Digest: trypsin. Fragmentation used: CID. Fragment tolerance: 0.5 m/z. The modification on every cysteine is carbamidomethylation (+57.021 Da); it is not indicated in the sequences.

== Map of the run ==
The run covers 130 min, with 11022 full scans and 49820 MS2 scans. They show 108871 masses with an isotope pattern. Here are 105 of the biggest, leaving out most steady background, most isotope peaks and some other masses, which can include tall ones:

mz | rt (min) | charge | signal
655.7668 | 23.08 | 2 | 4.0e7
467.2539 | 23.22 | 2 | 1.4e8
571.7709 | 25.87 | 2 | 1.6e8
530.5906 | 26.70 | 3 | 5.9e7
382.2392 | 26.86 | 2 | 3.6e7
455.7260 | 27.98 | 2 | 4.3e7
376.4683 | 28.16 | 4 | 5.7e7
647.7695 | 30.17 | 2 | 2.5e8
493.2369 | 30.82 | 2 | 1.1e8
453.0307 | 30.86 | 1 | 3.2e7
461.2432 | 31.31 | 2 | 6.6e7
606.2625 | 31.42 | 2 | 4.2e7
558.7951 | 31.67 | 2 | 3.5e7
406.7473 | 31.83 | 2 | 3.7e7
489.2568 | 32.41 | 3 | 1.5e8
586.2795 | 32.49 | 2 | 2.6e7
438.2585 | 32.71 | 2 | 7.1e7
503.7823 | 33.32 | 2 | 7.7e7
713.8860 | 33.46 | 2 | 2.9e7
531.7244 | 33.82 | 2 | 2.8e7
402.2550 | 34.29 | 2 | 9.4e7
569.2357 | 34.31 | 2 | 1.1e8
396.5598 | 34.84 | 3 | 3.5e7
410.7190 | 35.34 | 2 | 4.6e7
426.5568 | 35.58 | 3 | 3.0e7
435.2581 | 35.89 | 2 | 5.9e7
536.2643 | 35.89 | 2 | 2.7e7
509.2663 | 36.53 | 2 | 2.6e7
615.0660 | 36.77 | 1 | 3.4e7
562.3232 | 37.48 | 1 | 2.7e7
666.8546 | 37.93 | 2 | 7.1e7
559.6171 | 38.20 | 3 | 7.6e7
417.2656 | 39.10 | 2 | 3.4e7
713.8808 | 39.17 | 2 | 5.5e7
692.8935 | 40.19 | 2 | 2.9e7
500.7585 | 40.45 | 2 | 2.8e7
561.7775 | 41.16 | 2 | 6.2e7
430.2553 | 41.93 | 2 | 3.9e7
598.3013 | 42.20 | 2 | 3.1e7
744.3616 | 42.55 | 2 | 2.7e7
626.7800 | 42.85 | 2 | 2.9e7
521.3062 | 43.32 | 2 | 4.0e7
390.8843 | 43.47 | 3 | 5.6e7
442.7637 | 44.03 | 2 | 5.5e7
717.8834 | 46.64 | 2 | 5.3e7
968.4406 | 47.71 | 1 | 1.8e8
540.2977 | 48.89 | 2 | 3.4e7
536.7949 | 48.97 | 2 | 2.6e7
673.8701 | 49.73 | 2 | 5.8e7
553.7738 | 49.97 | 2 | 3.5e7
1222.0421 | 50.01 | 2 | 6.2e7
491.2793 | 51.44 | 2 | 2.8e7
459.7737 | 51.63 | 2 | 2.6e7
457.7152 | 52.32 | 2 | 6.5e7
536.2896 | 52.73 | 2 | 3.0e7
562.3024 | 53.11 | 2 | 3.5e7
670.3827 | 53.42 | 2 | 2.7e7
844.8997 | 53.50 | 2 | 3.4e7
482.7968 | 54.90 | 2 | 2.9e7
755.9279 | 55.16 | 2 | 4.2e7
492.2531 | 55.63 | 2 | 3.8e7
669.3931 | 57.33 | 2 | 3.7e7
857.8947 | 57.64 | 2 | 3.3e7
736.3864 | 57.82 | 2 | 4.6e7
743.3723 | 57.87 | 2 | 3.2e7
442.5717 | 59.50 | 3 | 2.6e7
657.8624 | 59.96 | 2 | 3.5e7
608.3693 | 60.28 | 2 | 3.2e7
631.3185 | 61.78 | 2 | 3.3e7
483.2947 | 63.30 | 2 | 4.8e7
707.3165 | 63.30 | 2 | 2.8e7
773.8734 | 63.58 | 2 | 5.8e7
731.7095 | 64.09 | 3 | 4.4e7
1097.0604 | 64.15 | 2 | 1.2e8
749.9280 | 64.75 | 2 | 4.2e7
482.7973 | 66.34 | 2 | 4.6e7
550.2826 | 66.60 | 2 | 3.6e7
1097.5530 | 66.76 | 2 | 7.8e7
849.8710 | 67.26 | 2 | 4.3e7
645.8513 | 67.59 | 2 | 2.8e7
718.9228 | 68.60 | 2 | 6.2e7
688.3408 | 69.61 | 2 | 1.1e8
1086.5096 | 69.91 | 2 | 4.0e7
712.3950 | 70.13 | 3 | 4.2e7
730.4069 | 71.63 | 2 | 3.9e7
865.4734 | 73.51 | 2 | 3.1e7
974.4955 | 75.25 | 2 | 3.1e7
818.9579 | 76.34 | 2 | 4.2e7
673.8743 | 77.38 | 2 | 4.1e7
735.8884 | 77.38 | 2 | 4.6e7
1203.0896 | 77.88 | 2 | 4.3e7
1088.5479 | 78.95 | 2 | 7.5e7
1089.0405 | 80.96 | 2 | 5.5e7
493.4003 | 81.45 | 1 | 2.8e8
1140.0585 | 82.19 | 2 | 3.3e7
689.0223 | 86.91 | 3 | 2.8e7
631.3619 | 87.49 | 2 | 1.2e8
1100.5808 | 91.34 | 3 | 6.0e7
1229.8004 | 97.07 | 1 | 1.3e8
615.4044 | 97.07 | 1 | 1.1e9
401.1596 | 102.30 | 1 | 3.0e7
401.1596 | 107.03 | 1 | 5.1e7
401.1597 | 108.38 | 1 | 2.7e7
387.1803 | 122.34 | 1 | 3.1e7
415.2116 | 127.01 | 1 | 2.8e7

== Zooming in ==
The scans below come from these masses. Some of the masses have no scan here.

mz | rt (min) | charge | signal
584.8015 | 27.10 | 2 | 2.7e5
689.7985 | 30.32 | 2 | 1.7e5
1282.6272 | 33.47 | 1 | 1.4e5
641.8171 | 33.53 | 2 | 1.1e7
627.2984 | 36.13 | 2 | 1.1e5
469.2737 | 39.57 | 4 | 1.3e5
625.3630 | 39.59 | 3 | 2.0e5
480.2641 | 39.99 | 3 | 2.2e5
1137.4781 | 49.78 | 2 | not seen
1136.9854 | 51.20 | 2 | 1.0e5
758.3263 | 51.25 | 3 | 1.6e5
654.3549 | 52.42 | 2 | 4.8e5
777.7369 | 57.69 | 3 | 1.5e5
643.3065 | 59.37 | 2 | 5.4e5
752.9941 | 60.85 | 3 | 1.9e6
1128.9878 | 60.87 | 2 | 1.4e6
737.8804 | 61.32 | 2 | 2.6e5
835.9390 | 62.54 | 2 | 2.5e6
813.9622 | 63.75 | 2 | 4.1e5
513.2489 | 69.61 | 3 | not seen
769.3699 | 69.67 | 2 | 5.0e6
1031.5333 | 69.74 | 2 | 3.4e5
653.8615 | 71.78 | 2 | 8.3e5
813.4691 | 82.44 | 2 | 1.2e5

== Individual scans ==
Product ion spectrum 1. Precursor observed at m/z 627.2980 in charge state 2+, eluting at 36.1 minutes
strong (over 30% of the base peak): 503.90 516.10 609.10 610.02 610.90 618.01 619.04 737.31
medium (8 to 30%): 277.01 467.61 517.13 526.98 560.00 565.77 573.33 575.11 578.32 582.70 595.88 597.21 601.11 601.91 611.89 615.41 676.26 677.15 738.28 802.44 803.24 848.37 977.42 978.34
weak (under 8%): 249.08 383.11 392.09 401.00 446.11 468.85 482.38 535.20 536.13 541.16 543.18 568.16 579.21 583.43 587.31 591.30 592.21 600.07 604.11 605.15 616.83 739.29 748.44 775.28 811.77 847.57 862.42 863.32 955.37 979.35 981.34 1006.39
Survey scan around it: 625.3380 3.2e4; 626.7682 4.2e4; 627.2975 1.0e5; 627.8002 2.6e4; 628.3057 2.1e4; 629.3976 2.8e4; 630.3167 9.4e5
Annotation:
  446.11 y4
  575.11 y5
  676.26 y6
  775.28 y7
  862.42 y8
  977.42 y9
  277.01 b2
  392.09 b3
  578.32 b5
  249.08 a2
  618.01 precursor-H2O++
  677.15 y6 iso1
Match: FEDSVTEAVEK (high)

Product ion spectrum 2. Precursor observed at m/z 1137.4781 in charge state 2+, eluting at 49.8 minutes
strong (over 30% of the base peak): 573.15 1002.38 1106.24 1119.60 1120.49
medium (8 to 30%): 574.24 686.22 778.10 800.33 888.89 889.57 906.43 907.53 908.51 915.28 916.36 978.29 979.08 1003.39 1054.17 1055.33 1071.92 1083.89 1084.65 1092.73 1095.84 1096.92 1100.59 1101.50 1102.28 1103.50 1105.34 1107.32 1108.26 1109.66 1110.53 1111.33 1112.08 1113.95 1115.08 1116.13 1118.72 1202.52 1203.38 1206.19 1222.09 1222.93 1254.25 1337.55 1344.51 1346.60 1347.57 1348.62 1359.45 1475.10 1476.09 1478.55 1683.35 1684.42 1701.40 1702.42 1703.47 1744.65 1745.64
Annotation:
  573.15 y5
  686.22 y6
  800.33 y7
  915.28 y8
  1002.38 y9
  1202.52 y11
  1478.55 y13
  1359.45 b11
  1701.40 b14
  778.10 b6-H2O
  1054.17 b8-H2O
  1254.25 b10-H2O
  574.24 y5 iso1
  916.36 y8 iso1
  1003.39 y9 iso1
  1055.33 b8-H2O iso1
  1203.38 y11 iso1
  1702.42 b14 iso1
Match: ECQCFAM(+15.99)ESISN(+0.98)NIPSVDR (medium) / ECQCFAM(+15.99)ESISNN(+0.98)IPSVDR (very low)
The fragments leave the site open.

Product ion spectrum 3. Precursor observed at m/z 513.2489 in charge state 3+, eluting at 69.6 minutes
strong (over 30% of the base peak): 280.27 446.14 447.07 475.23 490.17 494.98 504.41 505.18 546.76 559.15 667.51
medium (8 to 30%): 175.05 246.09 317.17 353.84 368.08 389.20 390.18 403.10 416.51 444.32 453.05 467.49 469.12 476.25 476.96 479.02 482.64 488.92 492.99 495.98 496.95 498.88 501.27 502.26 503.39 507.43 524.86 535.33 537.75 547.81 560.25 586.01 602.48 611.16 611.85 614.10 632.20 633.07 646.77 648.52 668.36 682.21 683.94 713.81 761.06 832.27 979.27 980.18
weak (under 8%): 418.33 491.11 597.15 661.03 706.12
Annotation:
  175.05 y1
  246.09 y2
  317.17 y3
  446.14 y4
  559.15 y5
  280.27 y5++
  706.12 y6
  353.84 y6++
  389.20 y7++
  535.33 y9++
  586.01 y10++
  667.51 y11++
  368.08 b3
  469.12 b4
  632.20 b5
  761.06 b6
  832.27 b7
  416.51 b7++
  979.27 b8
  490.17 b8++
  546.76 b9++
  611.16 b10++
  646.77 b11++
  682.21 b12++
  614.10 b5-H2O
  507.43 precursor-H2O+++
  447.07 y4 iso1
  560.25 y5 iso1
  980.18 b8 iso1
Match: GFYTYEAFIEAAR (high)

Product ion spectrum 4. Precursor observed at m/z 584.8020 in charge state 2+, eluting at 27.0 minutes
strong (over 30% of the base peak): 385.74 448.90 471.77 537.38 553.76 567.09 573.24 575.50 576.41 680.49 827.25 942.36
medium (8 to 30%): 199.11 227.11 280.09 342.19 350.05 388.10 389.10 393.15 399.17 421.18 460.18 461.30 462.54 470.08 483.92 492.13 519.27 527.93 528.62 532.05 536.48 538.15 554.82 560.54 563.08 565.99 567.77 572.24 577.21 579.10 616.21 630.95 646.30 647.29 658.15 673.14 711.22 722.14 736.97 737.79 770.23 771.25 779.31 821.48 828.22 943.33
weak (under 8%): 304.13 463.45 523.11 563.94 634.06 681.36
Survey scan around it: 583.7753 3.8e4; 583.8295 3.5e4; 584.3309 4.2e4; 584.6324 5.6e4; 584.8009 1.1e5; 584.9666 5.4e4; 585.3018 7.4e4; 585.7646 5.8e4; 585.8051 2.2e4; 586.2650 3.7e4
Annotation:
  304.13 y2
  519.27 y4
  673.14 y6
  770.23 y7
  385.74 y7++
  827.25 y8
  942.36 y9
  471.77 y9++
  227.11 b2
  342.19 b3
  399.17 b4
  199.11 a2
  575.50 precursor-H2O++
  771.25 y7 iso1
  828.22 y8 iso1
  943.33 y9 iso1
Match: ILDGPPGSQER (high)

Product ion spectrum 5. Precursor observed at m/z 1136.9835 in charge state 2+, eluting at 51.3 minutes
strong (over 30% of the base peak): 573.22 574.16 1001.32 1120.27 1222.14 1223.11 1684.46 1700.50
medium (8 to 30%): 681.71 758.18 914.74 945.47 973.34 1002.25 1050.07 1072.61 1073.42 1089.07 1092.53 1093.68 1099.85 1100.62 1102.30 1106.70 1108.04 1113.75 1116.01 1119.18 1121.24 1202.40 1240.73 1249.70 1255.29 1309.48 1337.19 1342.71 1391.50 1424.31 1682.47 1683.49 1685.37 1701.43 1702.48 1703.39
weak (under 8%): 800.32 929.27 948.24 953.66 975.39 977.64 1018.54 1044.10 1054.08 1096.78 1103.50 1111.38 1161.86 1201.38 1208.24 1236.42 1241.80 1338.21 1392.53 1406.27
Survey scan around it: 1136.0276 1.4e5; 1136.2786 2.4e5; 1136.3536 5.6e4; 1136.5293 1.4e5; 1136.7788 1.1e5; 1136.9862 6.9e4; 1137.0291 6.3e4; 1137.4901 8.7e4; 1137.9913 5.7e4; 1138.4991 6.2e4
Annotation:
  573.22 y5
  800.32 y7
  1001.32 y9
  1201.38 y11
  1072.61 y18++
  1700.50 b14
  1054.08 b8-H2O
  1255.29 b10-NH3
  1682.47 b14-H2O
  1683.49 b14-NH3
  1044.10 a8
  574.16 y5 iso1
  1002.25 y9 iso1
  1684.46 b14-NH3 iso1
  1701.43 b14 iso1
Match: ECQCFAM(+15.99)ESISNNIPSVDR (fairly high)

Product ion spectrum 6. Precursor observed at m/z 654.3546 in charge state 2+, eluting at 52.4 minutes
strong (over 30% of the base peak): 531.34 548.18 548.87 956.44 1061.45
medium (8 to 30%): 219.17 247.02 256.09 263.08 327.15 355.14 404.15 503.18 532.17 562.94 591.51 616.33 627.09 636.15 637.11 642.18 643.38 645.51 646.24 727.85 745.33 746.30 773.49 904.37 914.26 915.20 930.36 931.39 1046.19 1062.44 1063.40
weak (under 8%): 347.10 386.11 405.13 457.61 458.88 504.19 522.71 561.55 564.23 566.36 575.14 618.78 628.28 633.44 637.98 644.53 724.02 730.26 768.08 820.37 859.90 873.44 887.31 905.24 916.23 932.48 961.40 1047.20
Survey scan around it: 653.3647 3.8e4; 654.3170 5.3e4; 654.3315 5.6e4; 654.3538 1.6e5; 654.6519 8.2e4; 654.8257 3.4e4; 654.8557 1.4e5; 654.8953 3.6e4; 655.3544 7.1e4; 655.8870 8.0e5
Annotation:
  347.10 y3
  404.15 y4
  503.18 y5
  616.33 y6
  745.33 y7
  873.44 y8
  930.36 y9
  1061.45 y10
  531.34 y10++
  247.02 b2
  904.37 b8
  961.40 b9
  1062.44 b10
  386.11 y4-H2O
  887.31 b8-NH3
  219.17 a2
  645.51 precursor-H2O++
  405.13 y4 iso1
  905.24 b8 iso1
  1063.40 b10 iso1
Match: FVMGQELVGTVK (high)

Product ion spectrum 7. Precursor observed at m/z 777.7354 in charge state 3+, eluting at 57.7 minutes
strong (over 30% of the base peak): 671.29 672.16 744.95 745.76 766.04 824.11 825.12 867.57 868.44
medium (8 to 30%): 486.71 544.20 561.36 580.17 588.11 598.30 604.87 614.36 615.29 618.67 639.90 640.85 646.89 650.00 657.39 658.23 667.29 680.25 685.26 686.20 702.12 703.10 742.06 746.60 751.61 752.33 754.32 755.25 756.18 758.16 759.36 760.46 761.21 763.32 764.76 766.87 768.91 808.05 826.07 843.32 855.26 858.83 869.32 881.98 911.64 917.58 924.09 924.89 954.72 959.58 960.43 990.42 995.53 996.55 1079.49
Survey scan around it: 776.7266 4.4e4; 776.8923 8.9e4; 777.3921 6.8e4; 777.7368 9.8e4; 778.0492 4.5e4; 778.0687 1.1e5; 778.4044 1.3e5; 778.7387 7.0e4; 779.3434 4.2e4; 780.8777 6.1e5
Annotation:
  561.36 y5
  658.23 y6
  614.36 y12++
  671.29 y13++
  744.95 y14++
  824.11 y16++
  867.57 y17++
  924.09 y18++
  959.58 y19++
  598.30 b7
  685.26 b8
  843.32 b10
  990.42 b11
  754.32 b9-H2O or y23+++
  686.20 b8 iso1
Match: ASALAALSSAFNPASGEKPTSPTR (fairly high)

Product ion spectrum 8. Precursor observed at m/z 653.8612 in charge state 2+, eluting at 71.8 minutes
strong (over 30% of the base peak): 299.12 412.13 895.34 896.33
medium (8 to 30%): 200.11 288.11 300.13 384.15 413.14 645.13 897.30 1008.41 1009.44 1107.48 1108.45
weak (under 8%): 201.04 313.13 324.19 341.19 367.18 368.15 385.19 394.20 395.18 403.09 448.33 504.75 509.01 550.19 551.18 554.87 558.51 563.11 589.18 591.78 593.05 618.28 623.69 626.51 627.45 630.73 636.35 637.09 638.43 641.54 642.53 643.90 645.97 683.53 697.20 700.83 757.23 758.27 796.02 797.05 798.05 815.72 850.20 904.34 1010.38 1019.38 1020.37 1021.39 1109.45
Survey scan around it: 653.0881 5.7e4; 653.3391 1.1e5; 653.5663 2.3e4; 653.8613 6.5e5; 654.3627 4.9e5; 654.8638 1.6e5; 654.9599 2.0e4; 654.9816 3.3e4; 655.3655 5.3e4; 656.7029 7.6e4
Annotation:
  288.11 y2
  403.09 y3
  550.19 y4
  697.20 y5
  895.34 y7
  1008.41 y8
  504.75 y8++
  1107.48 y9
  200.11 b2
  299.12 b3
  412.13 b4
  757.23 b7
  904.34 b8
  1019.38 b9
  394.20 b4-H2O
  395.18 b4-NH3
  384.15 a4
  413.14 b4 iso1
  551.18 y4 iso1
  896.33 y7 iso1
  1009.44 y8 iso1
  1020.37 b9 iso1
Match: AQVLPTFFDIR (high)

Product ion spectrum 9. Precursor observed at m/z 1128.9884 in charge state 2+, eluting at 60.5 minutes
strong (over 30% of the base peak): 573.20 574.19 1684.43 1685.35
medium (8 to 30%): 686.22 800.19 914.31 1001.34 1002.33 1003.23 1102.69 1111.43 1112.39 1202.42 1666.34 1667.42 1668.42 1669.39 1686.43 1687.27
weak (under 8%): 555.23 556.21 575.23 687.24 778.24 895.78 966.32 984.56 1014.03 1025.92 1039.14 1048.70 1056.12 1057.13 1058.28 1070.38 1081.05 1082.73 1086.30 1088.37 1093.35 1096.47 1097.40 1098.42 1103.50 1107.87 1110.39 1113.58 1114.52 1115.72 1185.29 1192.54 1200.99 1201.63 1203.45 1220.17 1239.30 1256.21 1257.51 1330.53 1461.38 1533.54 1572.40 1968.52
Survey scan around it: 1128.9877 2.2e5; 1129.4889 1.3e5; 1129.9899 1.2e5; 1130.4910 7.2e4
Compared with scan 5, this peptide measures about 15.99 Da lighter. Shared peaks include scan 5's y5, y7 and y9. Shifted by that mass: that scan's b14 to 1684.43.
Annotation:
  573.20 y5
  686.22 y6
  800.19 y7
  914.31 y8
  1001.34 y9
  1330.53 y12
  1056.12 b8
  1256.21 b10
  1684.43 b14
  555.23 y5-H2O
  1096.47 y10-H2O
  1097.40 y10-NH3
  778.24 b6-H2O
  1039.14 b8-NH3
  1239.30 b10-NH3
  1667.42 b14-NH3
  574.19 y5 iso1
  687.24 y6 iso1
  1057.13 b8 iso1
  1098.42 y10-NH3 iso1
  1668.42 b14-NH3 iso1
  1685.35 b14 iso1
Match: ECQCFAMESISNNIPSVDR (high)

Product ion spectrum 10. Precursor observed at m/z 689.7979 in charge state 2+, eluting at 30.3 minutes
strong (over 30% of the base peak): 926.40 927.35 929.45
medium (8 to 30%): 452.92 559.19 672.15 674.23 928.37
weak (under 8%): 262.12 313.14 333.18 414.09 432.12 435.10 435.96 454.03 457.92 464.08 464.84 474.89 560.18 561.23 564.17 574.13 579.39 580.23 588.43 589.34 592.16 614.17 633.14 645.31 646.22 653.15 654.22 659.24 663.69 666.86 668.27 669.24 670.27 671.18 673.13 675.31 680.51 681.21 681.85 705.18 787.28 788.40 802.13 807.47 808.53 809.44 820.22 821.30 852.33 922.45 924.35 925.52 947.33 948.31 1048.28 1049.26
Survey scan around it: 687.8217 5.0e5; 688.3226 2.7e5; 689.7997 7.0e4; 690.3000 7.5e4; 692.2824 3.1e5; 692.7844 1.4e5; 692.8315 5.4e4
Annotation:
  559.19 y5
  674.23 y6
  787.28 y7
  947.33 y8
  1048.28 y9
  705.18 b6
  820.22 b7
  560.18 y5 iso1
  675.31 y6 iso1
  788.40 y7 iso1
  821.30 b7 iso1
  948.31 y8 iso1
  1049.26 y9 iso1
Match: N(+0.98)SQTCLDPEASR (low) / NSQ(+0.98)TCLDPEASR (low)
The fragments leave the site open.

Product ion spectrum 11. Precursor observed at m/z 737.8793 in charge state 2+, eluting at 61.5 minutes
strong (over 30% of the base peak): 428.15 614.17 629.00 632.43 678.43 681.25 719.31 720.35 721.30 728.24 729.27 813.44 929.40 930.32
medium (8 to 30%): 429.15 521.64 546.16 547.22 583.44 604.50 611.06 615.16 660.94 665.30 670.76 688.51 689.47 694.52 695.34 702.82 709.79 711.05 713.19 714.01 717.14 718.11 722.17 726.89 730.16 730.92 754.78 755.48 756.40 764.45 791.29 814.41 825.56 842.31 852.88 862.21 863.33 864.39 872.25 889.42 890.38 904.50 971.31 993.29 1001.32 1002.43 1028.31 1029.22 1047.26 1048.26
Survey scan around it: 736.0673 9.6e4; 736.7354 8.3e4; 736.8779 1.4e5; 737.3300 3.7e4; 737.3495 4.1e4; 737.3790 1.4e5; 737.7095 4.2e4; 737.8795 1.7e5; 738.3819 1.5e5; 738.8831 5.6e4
Annotation:
  428.15 y4
  614.17 y6
  729.27 y7
  842.31 y8
  929.40 y9
  1028.31 y10
  629.00 y12++
  546.16 b5
  730.16 y7 iso1
Match: AFLDVSIDGEPVGR (fairly high)

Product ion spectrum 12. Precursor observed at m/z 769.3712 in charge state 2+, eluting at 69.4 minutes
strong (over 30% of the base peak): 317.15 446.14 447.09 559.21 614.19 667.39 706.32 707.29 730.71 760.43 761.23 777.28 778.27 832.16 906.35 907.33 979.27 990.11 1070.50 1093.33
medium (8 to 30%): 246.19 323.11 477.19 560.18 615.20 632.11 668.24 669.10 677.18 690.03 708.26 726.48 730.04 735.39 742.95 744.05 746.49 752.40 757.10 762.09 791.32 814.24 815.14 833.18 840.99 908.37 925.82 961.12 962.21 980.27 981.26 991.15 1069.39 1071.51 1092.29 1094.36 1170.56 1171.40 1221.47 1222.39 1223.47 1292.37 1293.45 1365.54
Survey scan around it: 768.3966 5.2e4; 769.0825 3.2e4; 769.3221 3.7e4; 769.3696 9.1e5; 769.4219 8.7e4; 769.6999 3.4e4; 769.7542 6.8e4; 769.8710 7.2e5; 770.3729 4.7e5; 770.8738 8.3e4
The same neutral mass as scan 3, in a different charge state and at about the same time. Recurring here: scan 3's b7, b8, y2, y3, y4, y5, y6 and y11++.
Annotation:
  246.19 y2
  317.15 y3
  446.14 y4
  559.21 y5
  706.32 y6
  777.28 y7
  906.35 y8
  1069.39 y9
  1170.56 y10
  667.39 y11++
  632.11 b5
  832.16 b7
  979.27 b8
  1092.29 b9
  1221.47 b10
  1292.37 b11
  614.19 b5-H2O
  814.24 b7-H2O
  760.43 precursor-H2O++
  447.09 y4 iso1
  560.18 y5 iso1
  615.20 b5-H2O iso1
  707.29 y6 iso1
  778.27 y7 iso1
  833.18 b7 iso1
  980.27 b8 iso1
  1171.40 y10 iso1
  1222.39 b10 iso1
  1293.45 b11 iso1
Match: GFYTYEAFIEAAR (high)

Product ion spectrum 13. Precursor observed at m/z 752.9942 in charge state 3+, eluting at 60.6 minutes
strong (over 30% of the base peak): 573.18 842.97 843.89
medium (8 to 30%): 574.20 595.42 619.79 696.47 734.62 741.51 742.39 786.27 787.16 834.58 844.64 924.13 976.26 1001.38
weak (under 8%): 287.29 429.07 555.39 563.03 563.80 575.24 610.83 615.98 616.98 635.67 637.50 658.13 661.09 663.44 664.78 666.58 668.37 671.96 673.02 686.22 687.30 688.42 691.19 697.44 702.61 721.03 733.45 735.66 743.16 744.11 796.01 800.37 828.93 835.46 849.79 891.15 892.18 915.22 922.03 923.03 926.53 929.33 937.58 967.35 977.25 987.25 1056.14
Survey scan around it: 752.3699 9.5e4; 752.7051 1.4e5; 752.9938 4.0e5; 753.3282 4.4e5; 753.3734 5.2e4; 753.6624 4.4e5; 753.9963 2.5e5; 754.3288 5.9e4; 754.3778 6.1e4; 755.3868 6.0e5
The same neutral mass as scan 9, in a different charge state and at about the same time. Shared peaks include that scan's y5, y7 and y9.
Annotation:
  573.18 y5
  800.37 y7
  1001.38 y9
  786.27 b13++
  842.97 b14++
  668.37 y6-H2O
  619.79 b10-H2O++
  574.20 y5 iso1
Match: ECQCFAMESISNNIPSVDR (fairly high)

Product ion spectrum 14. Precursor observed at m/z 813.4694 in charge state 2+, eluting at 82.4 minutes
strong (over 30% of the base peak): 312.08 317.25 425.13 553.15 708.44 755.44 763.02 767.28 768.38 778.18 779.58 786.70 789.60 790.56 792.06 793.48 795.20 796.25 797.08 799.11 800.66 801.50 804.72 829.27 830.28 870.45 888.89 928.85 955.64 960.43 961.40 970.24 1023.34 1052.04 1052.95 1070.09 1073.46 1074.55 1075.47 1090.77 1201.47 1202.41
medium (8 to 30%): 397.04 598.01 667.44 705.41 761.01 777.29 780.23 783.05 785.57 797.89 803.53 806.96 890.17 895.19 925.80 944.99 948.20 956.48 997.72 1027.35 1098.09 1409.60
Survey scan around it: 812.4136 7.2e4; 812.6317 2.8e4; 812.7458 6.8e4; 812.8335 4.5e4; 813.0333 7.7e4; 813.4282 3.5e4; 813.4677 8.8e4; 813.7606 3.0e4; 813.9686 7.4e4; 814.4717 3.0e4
Annotation:
  317.25 y3
  829.27 y8
  960.43 y9
  1073.46 y10
  1201.47 y11
  763.02 y14++
  312.08 b3
  425.13 b4
  553.15 b5
  1409.60 y13-H2O
  705.41 y13-H2O++
  780.23 b7-NH3
  397.04 a4
  804.72 precursor-H2O++
  830.28 y8 iso1
  1074.55 y10 iso1
  1202.41 y11 iso1
Match: TPLIQLMNDALVVAK (high)

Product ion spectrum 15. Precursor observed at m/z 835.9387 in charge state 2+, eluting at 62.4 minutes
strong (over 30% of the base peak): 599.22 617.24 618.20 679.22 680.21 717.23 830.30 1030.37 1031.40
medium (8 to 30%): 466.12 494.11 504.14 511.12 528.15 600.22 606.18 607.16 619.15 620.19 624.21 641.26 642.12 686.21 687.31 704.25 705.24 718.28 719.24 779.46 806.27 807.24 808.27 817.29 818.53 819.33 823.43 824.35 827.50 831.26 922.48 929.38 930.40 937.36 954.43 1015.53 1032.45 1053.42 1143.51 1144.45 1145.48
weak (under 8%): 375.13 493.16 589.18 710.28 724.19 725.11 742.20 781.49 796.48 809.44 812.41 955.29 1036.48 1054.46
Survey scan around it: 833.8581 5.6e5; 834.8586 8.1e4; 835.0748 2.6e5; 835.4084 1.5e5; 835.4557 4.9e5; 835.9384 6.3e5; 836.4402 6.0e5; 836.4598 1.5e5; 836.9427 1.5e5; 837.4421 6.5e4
Annotation:
  375.13 y3
  929.38 y8
  1030.37 y9
  1143.51 y10
  779.46 y14++
  528.15 b5
  641.26 b6
  742.20 b7
  686.21 y6-NH3
  511.12 b5-NH3
  624.21 b6-NH3
  724.19 b7-H2O
  642.12 b6 iso1
  930.40 y8 iso1
  1031.40 y9 iso1
Match: IGNNEITILVNDAER (low) / IGNNEITIVLNDAER (very low)
These differ by one swap of neighbours.

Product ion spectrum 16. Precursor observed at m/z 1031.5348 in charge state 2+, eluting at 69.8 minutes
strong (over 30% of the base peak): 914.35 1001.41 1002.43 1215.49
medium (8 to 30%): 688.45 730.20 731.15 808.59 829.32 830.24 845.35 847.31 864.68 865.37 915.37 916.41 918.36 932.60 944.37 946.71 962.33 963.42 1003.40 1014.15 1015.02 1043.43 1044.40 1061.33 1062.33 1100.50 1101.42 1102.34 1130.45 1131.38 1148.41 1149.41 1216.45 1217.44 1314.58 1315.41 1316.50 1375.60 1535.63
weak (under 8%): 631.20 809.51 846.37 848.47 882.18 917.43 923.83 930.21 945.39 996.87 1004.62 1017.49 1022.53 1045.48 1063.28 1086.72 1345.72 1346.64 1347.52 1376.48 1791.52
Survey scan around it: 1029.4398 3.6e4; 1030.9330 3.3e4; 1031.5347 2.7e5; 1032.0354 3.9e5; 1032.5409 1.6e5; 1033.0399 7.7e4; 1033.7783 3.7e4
Annotation:
  914.35 y8
  1001.41 y9
  1100.50 y10
  1215.49 y11
  1314.58 y12
  932.60 y17++
  847.31 b8
  962.33 b9
  1061.33 b10
  1148.41 b11
  730.20 b7-H2O
  829.32 b8-H2O
  944.37 b9-H2O
  1043.43 b10-H2O
  1130.45 b11-H2O
  1022.53 precursor-H2O++
  731.15 b7-H2O iso1
  830.24 b8-H2O iso1
  915.37 y8 iso1
  963.42 b9 iso1
  1002.43 y9 iso1
  1044.40 b10-H2O iso1
  1062.33 b10 iso1
  1101.42 y10 iso1
  1131.38 b11-H2O iso1
  1216.45 y11 iso1
  1315.41 y12 iso1
Match: VVTIDGYVDVSPN(+0.98)EEALLK (medium)

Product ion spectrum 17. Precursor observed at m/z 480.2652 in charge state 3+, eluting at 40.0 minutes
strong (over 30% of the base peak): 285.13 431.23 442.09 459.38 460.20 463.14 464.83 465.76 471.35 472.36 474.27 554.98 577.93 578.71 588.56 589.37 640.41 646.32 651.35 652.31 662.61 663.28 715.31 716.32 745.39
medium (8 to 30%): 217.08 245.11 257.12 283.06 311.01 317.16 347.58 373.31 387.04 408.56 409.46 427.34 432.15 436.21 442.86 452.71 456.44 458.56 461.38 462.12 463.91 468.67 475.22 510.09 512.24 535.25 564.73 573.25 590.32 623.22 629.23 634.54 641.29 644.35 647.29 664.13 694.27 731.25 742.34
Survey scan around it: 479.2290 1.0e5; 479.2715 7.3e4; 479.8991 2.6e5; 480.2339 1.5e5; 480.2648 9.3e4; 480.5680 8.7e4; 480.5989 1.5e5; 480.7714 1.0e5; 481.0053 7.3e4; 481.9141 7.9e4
Annotation:
  646.32 y5
  745.39 y6
  373.31 y6++
  465.76 y8++
  577.93 y10++
  651.35 y11++
  285.13 b2
  510.09 b4
  623.22 b5
  694.27 b6
  512.24 b9++
  257.12 a2
  474.27 precursor-H2O+++
  647.29 y5 iso1
Match: HFPQLAVDDLKR (high)

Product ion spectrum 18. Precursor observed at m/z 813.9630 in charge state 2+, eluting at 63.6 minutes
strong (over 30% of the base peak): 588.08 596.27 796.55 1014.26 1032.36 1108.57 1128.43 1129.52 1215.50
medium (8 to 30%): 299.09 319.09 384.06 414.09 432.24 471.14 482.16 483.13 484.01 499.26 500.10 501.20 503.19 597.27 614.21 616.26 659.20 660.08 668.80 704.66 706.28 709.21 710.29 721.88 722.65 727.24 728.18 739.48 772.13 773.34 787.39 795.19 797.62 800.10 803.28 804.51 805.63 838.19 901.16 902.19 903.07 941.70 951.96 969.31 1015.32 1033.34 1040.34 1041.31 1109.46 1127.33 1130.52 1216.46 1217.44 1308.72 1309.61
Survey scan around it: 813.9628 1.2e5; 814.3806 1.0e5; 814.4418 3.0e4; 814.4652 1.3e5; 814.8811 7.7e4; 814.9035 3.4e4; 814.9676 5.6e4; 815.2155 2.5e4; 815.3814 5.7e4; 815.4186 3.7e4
Annotation:
  319.09 y3
  432.24 y4
  503.19 y5
  616.26 y6
  1128.43 y11
  1215.50 y12
  721.88 y14++
  299.09 b3
  499.26 b5
  596.27 b6
  710.29 b7
  1308.72 b13
  482.16 b5-NH3
  471.14 a5
  597.27 b6 iso1
  1129.52 y11 iso1
  1216.46 y12 iso1
  1309.61 b13 iso1
Match: AINLSPNSTLLAIGSR (high)

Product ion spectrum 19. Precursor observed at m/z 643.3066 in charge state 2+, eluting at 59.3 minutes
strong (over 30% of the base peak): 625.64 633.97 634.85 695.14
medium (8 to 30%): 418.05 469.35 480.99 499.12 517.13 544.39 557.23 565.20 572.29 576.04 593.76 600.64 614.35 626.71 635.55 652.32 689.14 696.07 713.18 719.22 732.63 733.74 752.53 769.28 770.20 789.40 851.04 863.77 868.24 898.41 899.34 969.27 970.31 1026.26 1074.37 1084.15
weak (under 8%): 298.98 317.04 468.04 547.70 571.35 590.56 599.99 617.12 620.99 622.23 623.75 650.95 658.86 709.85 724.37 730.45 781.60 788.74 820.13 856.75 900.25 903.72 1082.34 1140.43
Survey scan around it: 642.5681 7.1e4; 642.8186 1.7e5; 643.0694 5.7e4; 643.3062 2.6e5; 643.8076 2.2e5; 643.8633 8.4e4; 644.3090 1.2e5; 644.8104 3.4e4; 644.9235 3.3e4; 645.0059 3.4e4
Annotation:
  418.05 y4
  565.20 y5
  769.28 y7
  898.41 y8
  557.23 y11++
  517.13 b6
  868.24 b9
  969.27 b10
  1082.34 b11
  298.98 b4-H2O
  499.12 b6-H2O
  633.97 precursor-H2O++
Match: DGSGAEGFFTLGK (high)

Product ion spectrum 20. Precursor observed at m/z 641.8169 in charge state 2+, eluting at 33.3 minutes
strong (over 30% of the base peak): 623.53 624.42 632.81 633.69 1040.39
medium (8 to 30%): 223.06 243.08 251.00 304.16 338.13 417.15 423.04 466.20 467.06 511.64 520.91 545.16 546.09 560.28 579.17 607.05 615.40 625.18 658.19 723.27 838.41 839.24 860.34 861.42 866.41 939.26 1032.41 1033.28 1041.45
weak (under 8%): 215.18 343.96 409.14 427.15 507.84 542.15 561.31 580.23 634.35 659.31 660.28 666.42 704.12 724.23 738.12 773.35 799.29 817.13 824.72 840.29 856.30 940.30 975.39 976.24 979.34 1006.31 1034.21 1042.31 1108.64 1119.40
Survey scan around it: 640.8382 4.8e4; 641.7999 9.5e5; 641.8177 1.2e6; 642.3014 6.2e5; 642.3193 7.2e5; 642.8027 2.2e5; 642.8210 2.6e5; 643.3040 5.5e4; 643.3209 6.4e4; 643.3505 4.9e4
Annotation:
  338.13 y2
  409.14 y3
  466.20 y4
  579.17 y5
  666.42 y6
  723.27 y7
  838.41 y8
  939.26 y9
  1040.39 y10
  520.91 y10++
  243.08 b2
  343.96 b3
  560.28 b5
  704.12 b7
  817.13 b8
  1108.64 b11
  427.15 b4-H2O
  542.15 b5-H2O
  799.29 b8-H2O
  856.30 b9-H2O
  215.18 a2
  417.15 a4
  632.81 precursor-H2O++
  580.23 y5 iso1
  724.23 y7 iso1
  839.24 y8 iso1
  940.30 y9 iso1
  1041.45 y10 iso1
Match: IETTDGSLGAYR (high)

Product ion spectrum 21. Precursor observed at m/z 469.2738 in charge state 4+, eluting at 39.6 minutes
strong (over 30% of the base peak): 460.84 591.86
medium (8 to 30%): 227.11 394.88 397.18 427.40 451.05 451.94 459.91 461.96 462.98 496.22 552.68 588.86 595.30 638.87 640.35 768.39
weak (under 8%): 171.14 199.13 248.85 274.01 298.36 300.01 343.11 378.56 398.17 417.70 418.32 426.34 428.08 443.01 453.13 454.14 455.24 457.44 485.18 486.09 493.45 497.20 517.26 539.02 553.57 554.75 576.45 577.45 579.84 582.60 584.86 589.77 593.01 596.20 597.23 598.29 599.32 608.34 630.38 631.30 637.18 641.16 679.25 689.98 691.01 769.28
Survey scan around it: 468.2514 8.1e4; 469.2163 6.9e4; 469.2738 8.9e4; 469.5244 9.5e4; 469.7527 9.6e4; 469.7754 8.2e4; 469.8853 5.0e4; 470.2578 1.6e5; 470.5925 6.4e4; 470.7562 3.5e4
Annotation:
  397.18 y3
  496.22 y4
  595.30 y5
  638.87 y12++
  485.18 b4
  598.29 b5
  640.35 b12++
  427.40 b12+++
  398.17 y3 iso1
  497.20 y4 iso1
  596.20 y5 iso1
Match: NKIEISIKPGAQVVYSK (high)

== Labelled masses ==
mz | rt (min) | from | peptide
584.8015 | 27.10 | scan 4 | ILDGPPGSQER
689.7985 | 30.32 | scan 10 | N(+0.98)SQTCLDPEASR (site uncertain)
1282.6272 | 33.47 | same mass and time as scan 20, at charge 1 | IETTDGSLGAYR
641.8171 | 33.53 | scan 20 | IETTDGSLGAYR
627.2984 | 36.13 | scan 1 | FEDSVTEAVEK
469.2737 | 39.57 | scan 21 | NKIEISIKPGAQVVYSK
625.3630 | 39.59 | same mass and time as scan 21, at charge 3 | NKIEISIKPGAQVVYSK
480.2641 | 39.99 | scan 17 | HFPQLAVDDLKR
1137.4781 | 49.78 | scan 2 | ECQCFAM(+15.99)ESISN(+0.98)NIPSVDR (site uncertain)
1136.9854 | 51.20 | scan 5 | ECQCFAM(+15.99)ESISNNIPSVDR
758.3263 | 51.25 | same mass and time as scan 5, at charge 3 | ECQCFAM(+15.99)ESISNNIPSVDR
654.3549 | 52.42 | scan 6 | FVMGQELVGTVK
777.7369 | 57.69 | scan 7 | ASALAALSSAFNPASGEKPTSPTR
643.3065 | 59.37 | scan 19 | DGSGAEGFFTLGK
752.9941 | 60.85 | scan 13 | ECQCFAMESISNNIPSVDR
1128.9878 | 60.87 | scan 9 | ECQCFAMESISNNIPSVDR
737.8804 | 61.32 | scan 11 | AFLDVSIDGEPVGR
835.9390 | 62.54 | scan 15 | IGNNEITILVNDAER (only a guess)
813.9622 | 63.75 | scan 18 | AINLSPNSTLLAIGSR
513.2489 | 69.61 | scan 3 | GFYTYEAFIEAAR
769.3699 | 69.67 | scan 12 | GFYTYEAFIEAAR
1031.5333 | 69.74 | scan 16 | VVTIDGYVDVSPN(+0.98)EEALLK (uncertain)
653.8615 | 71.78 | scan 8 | AQVLPTFFDIR
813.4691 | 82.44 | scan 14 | TPLIQLMNDALVVAK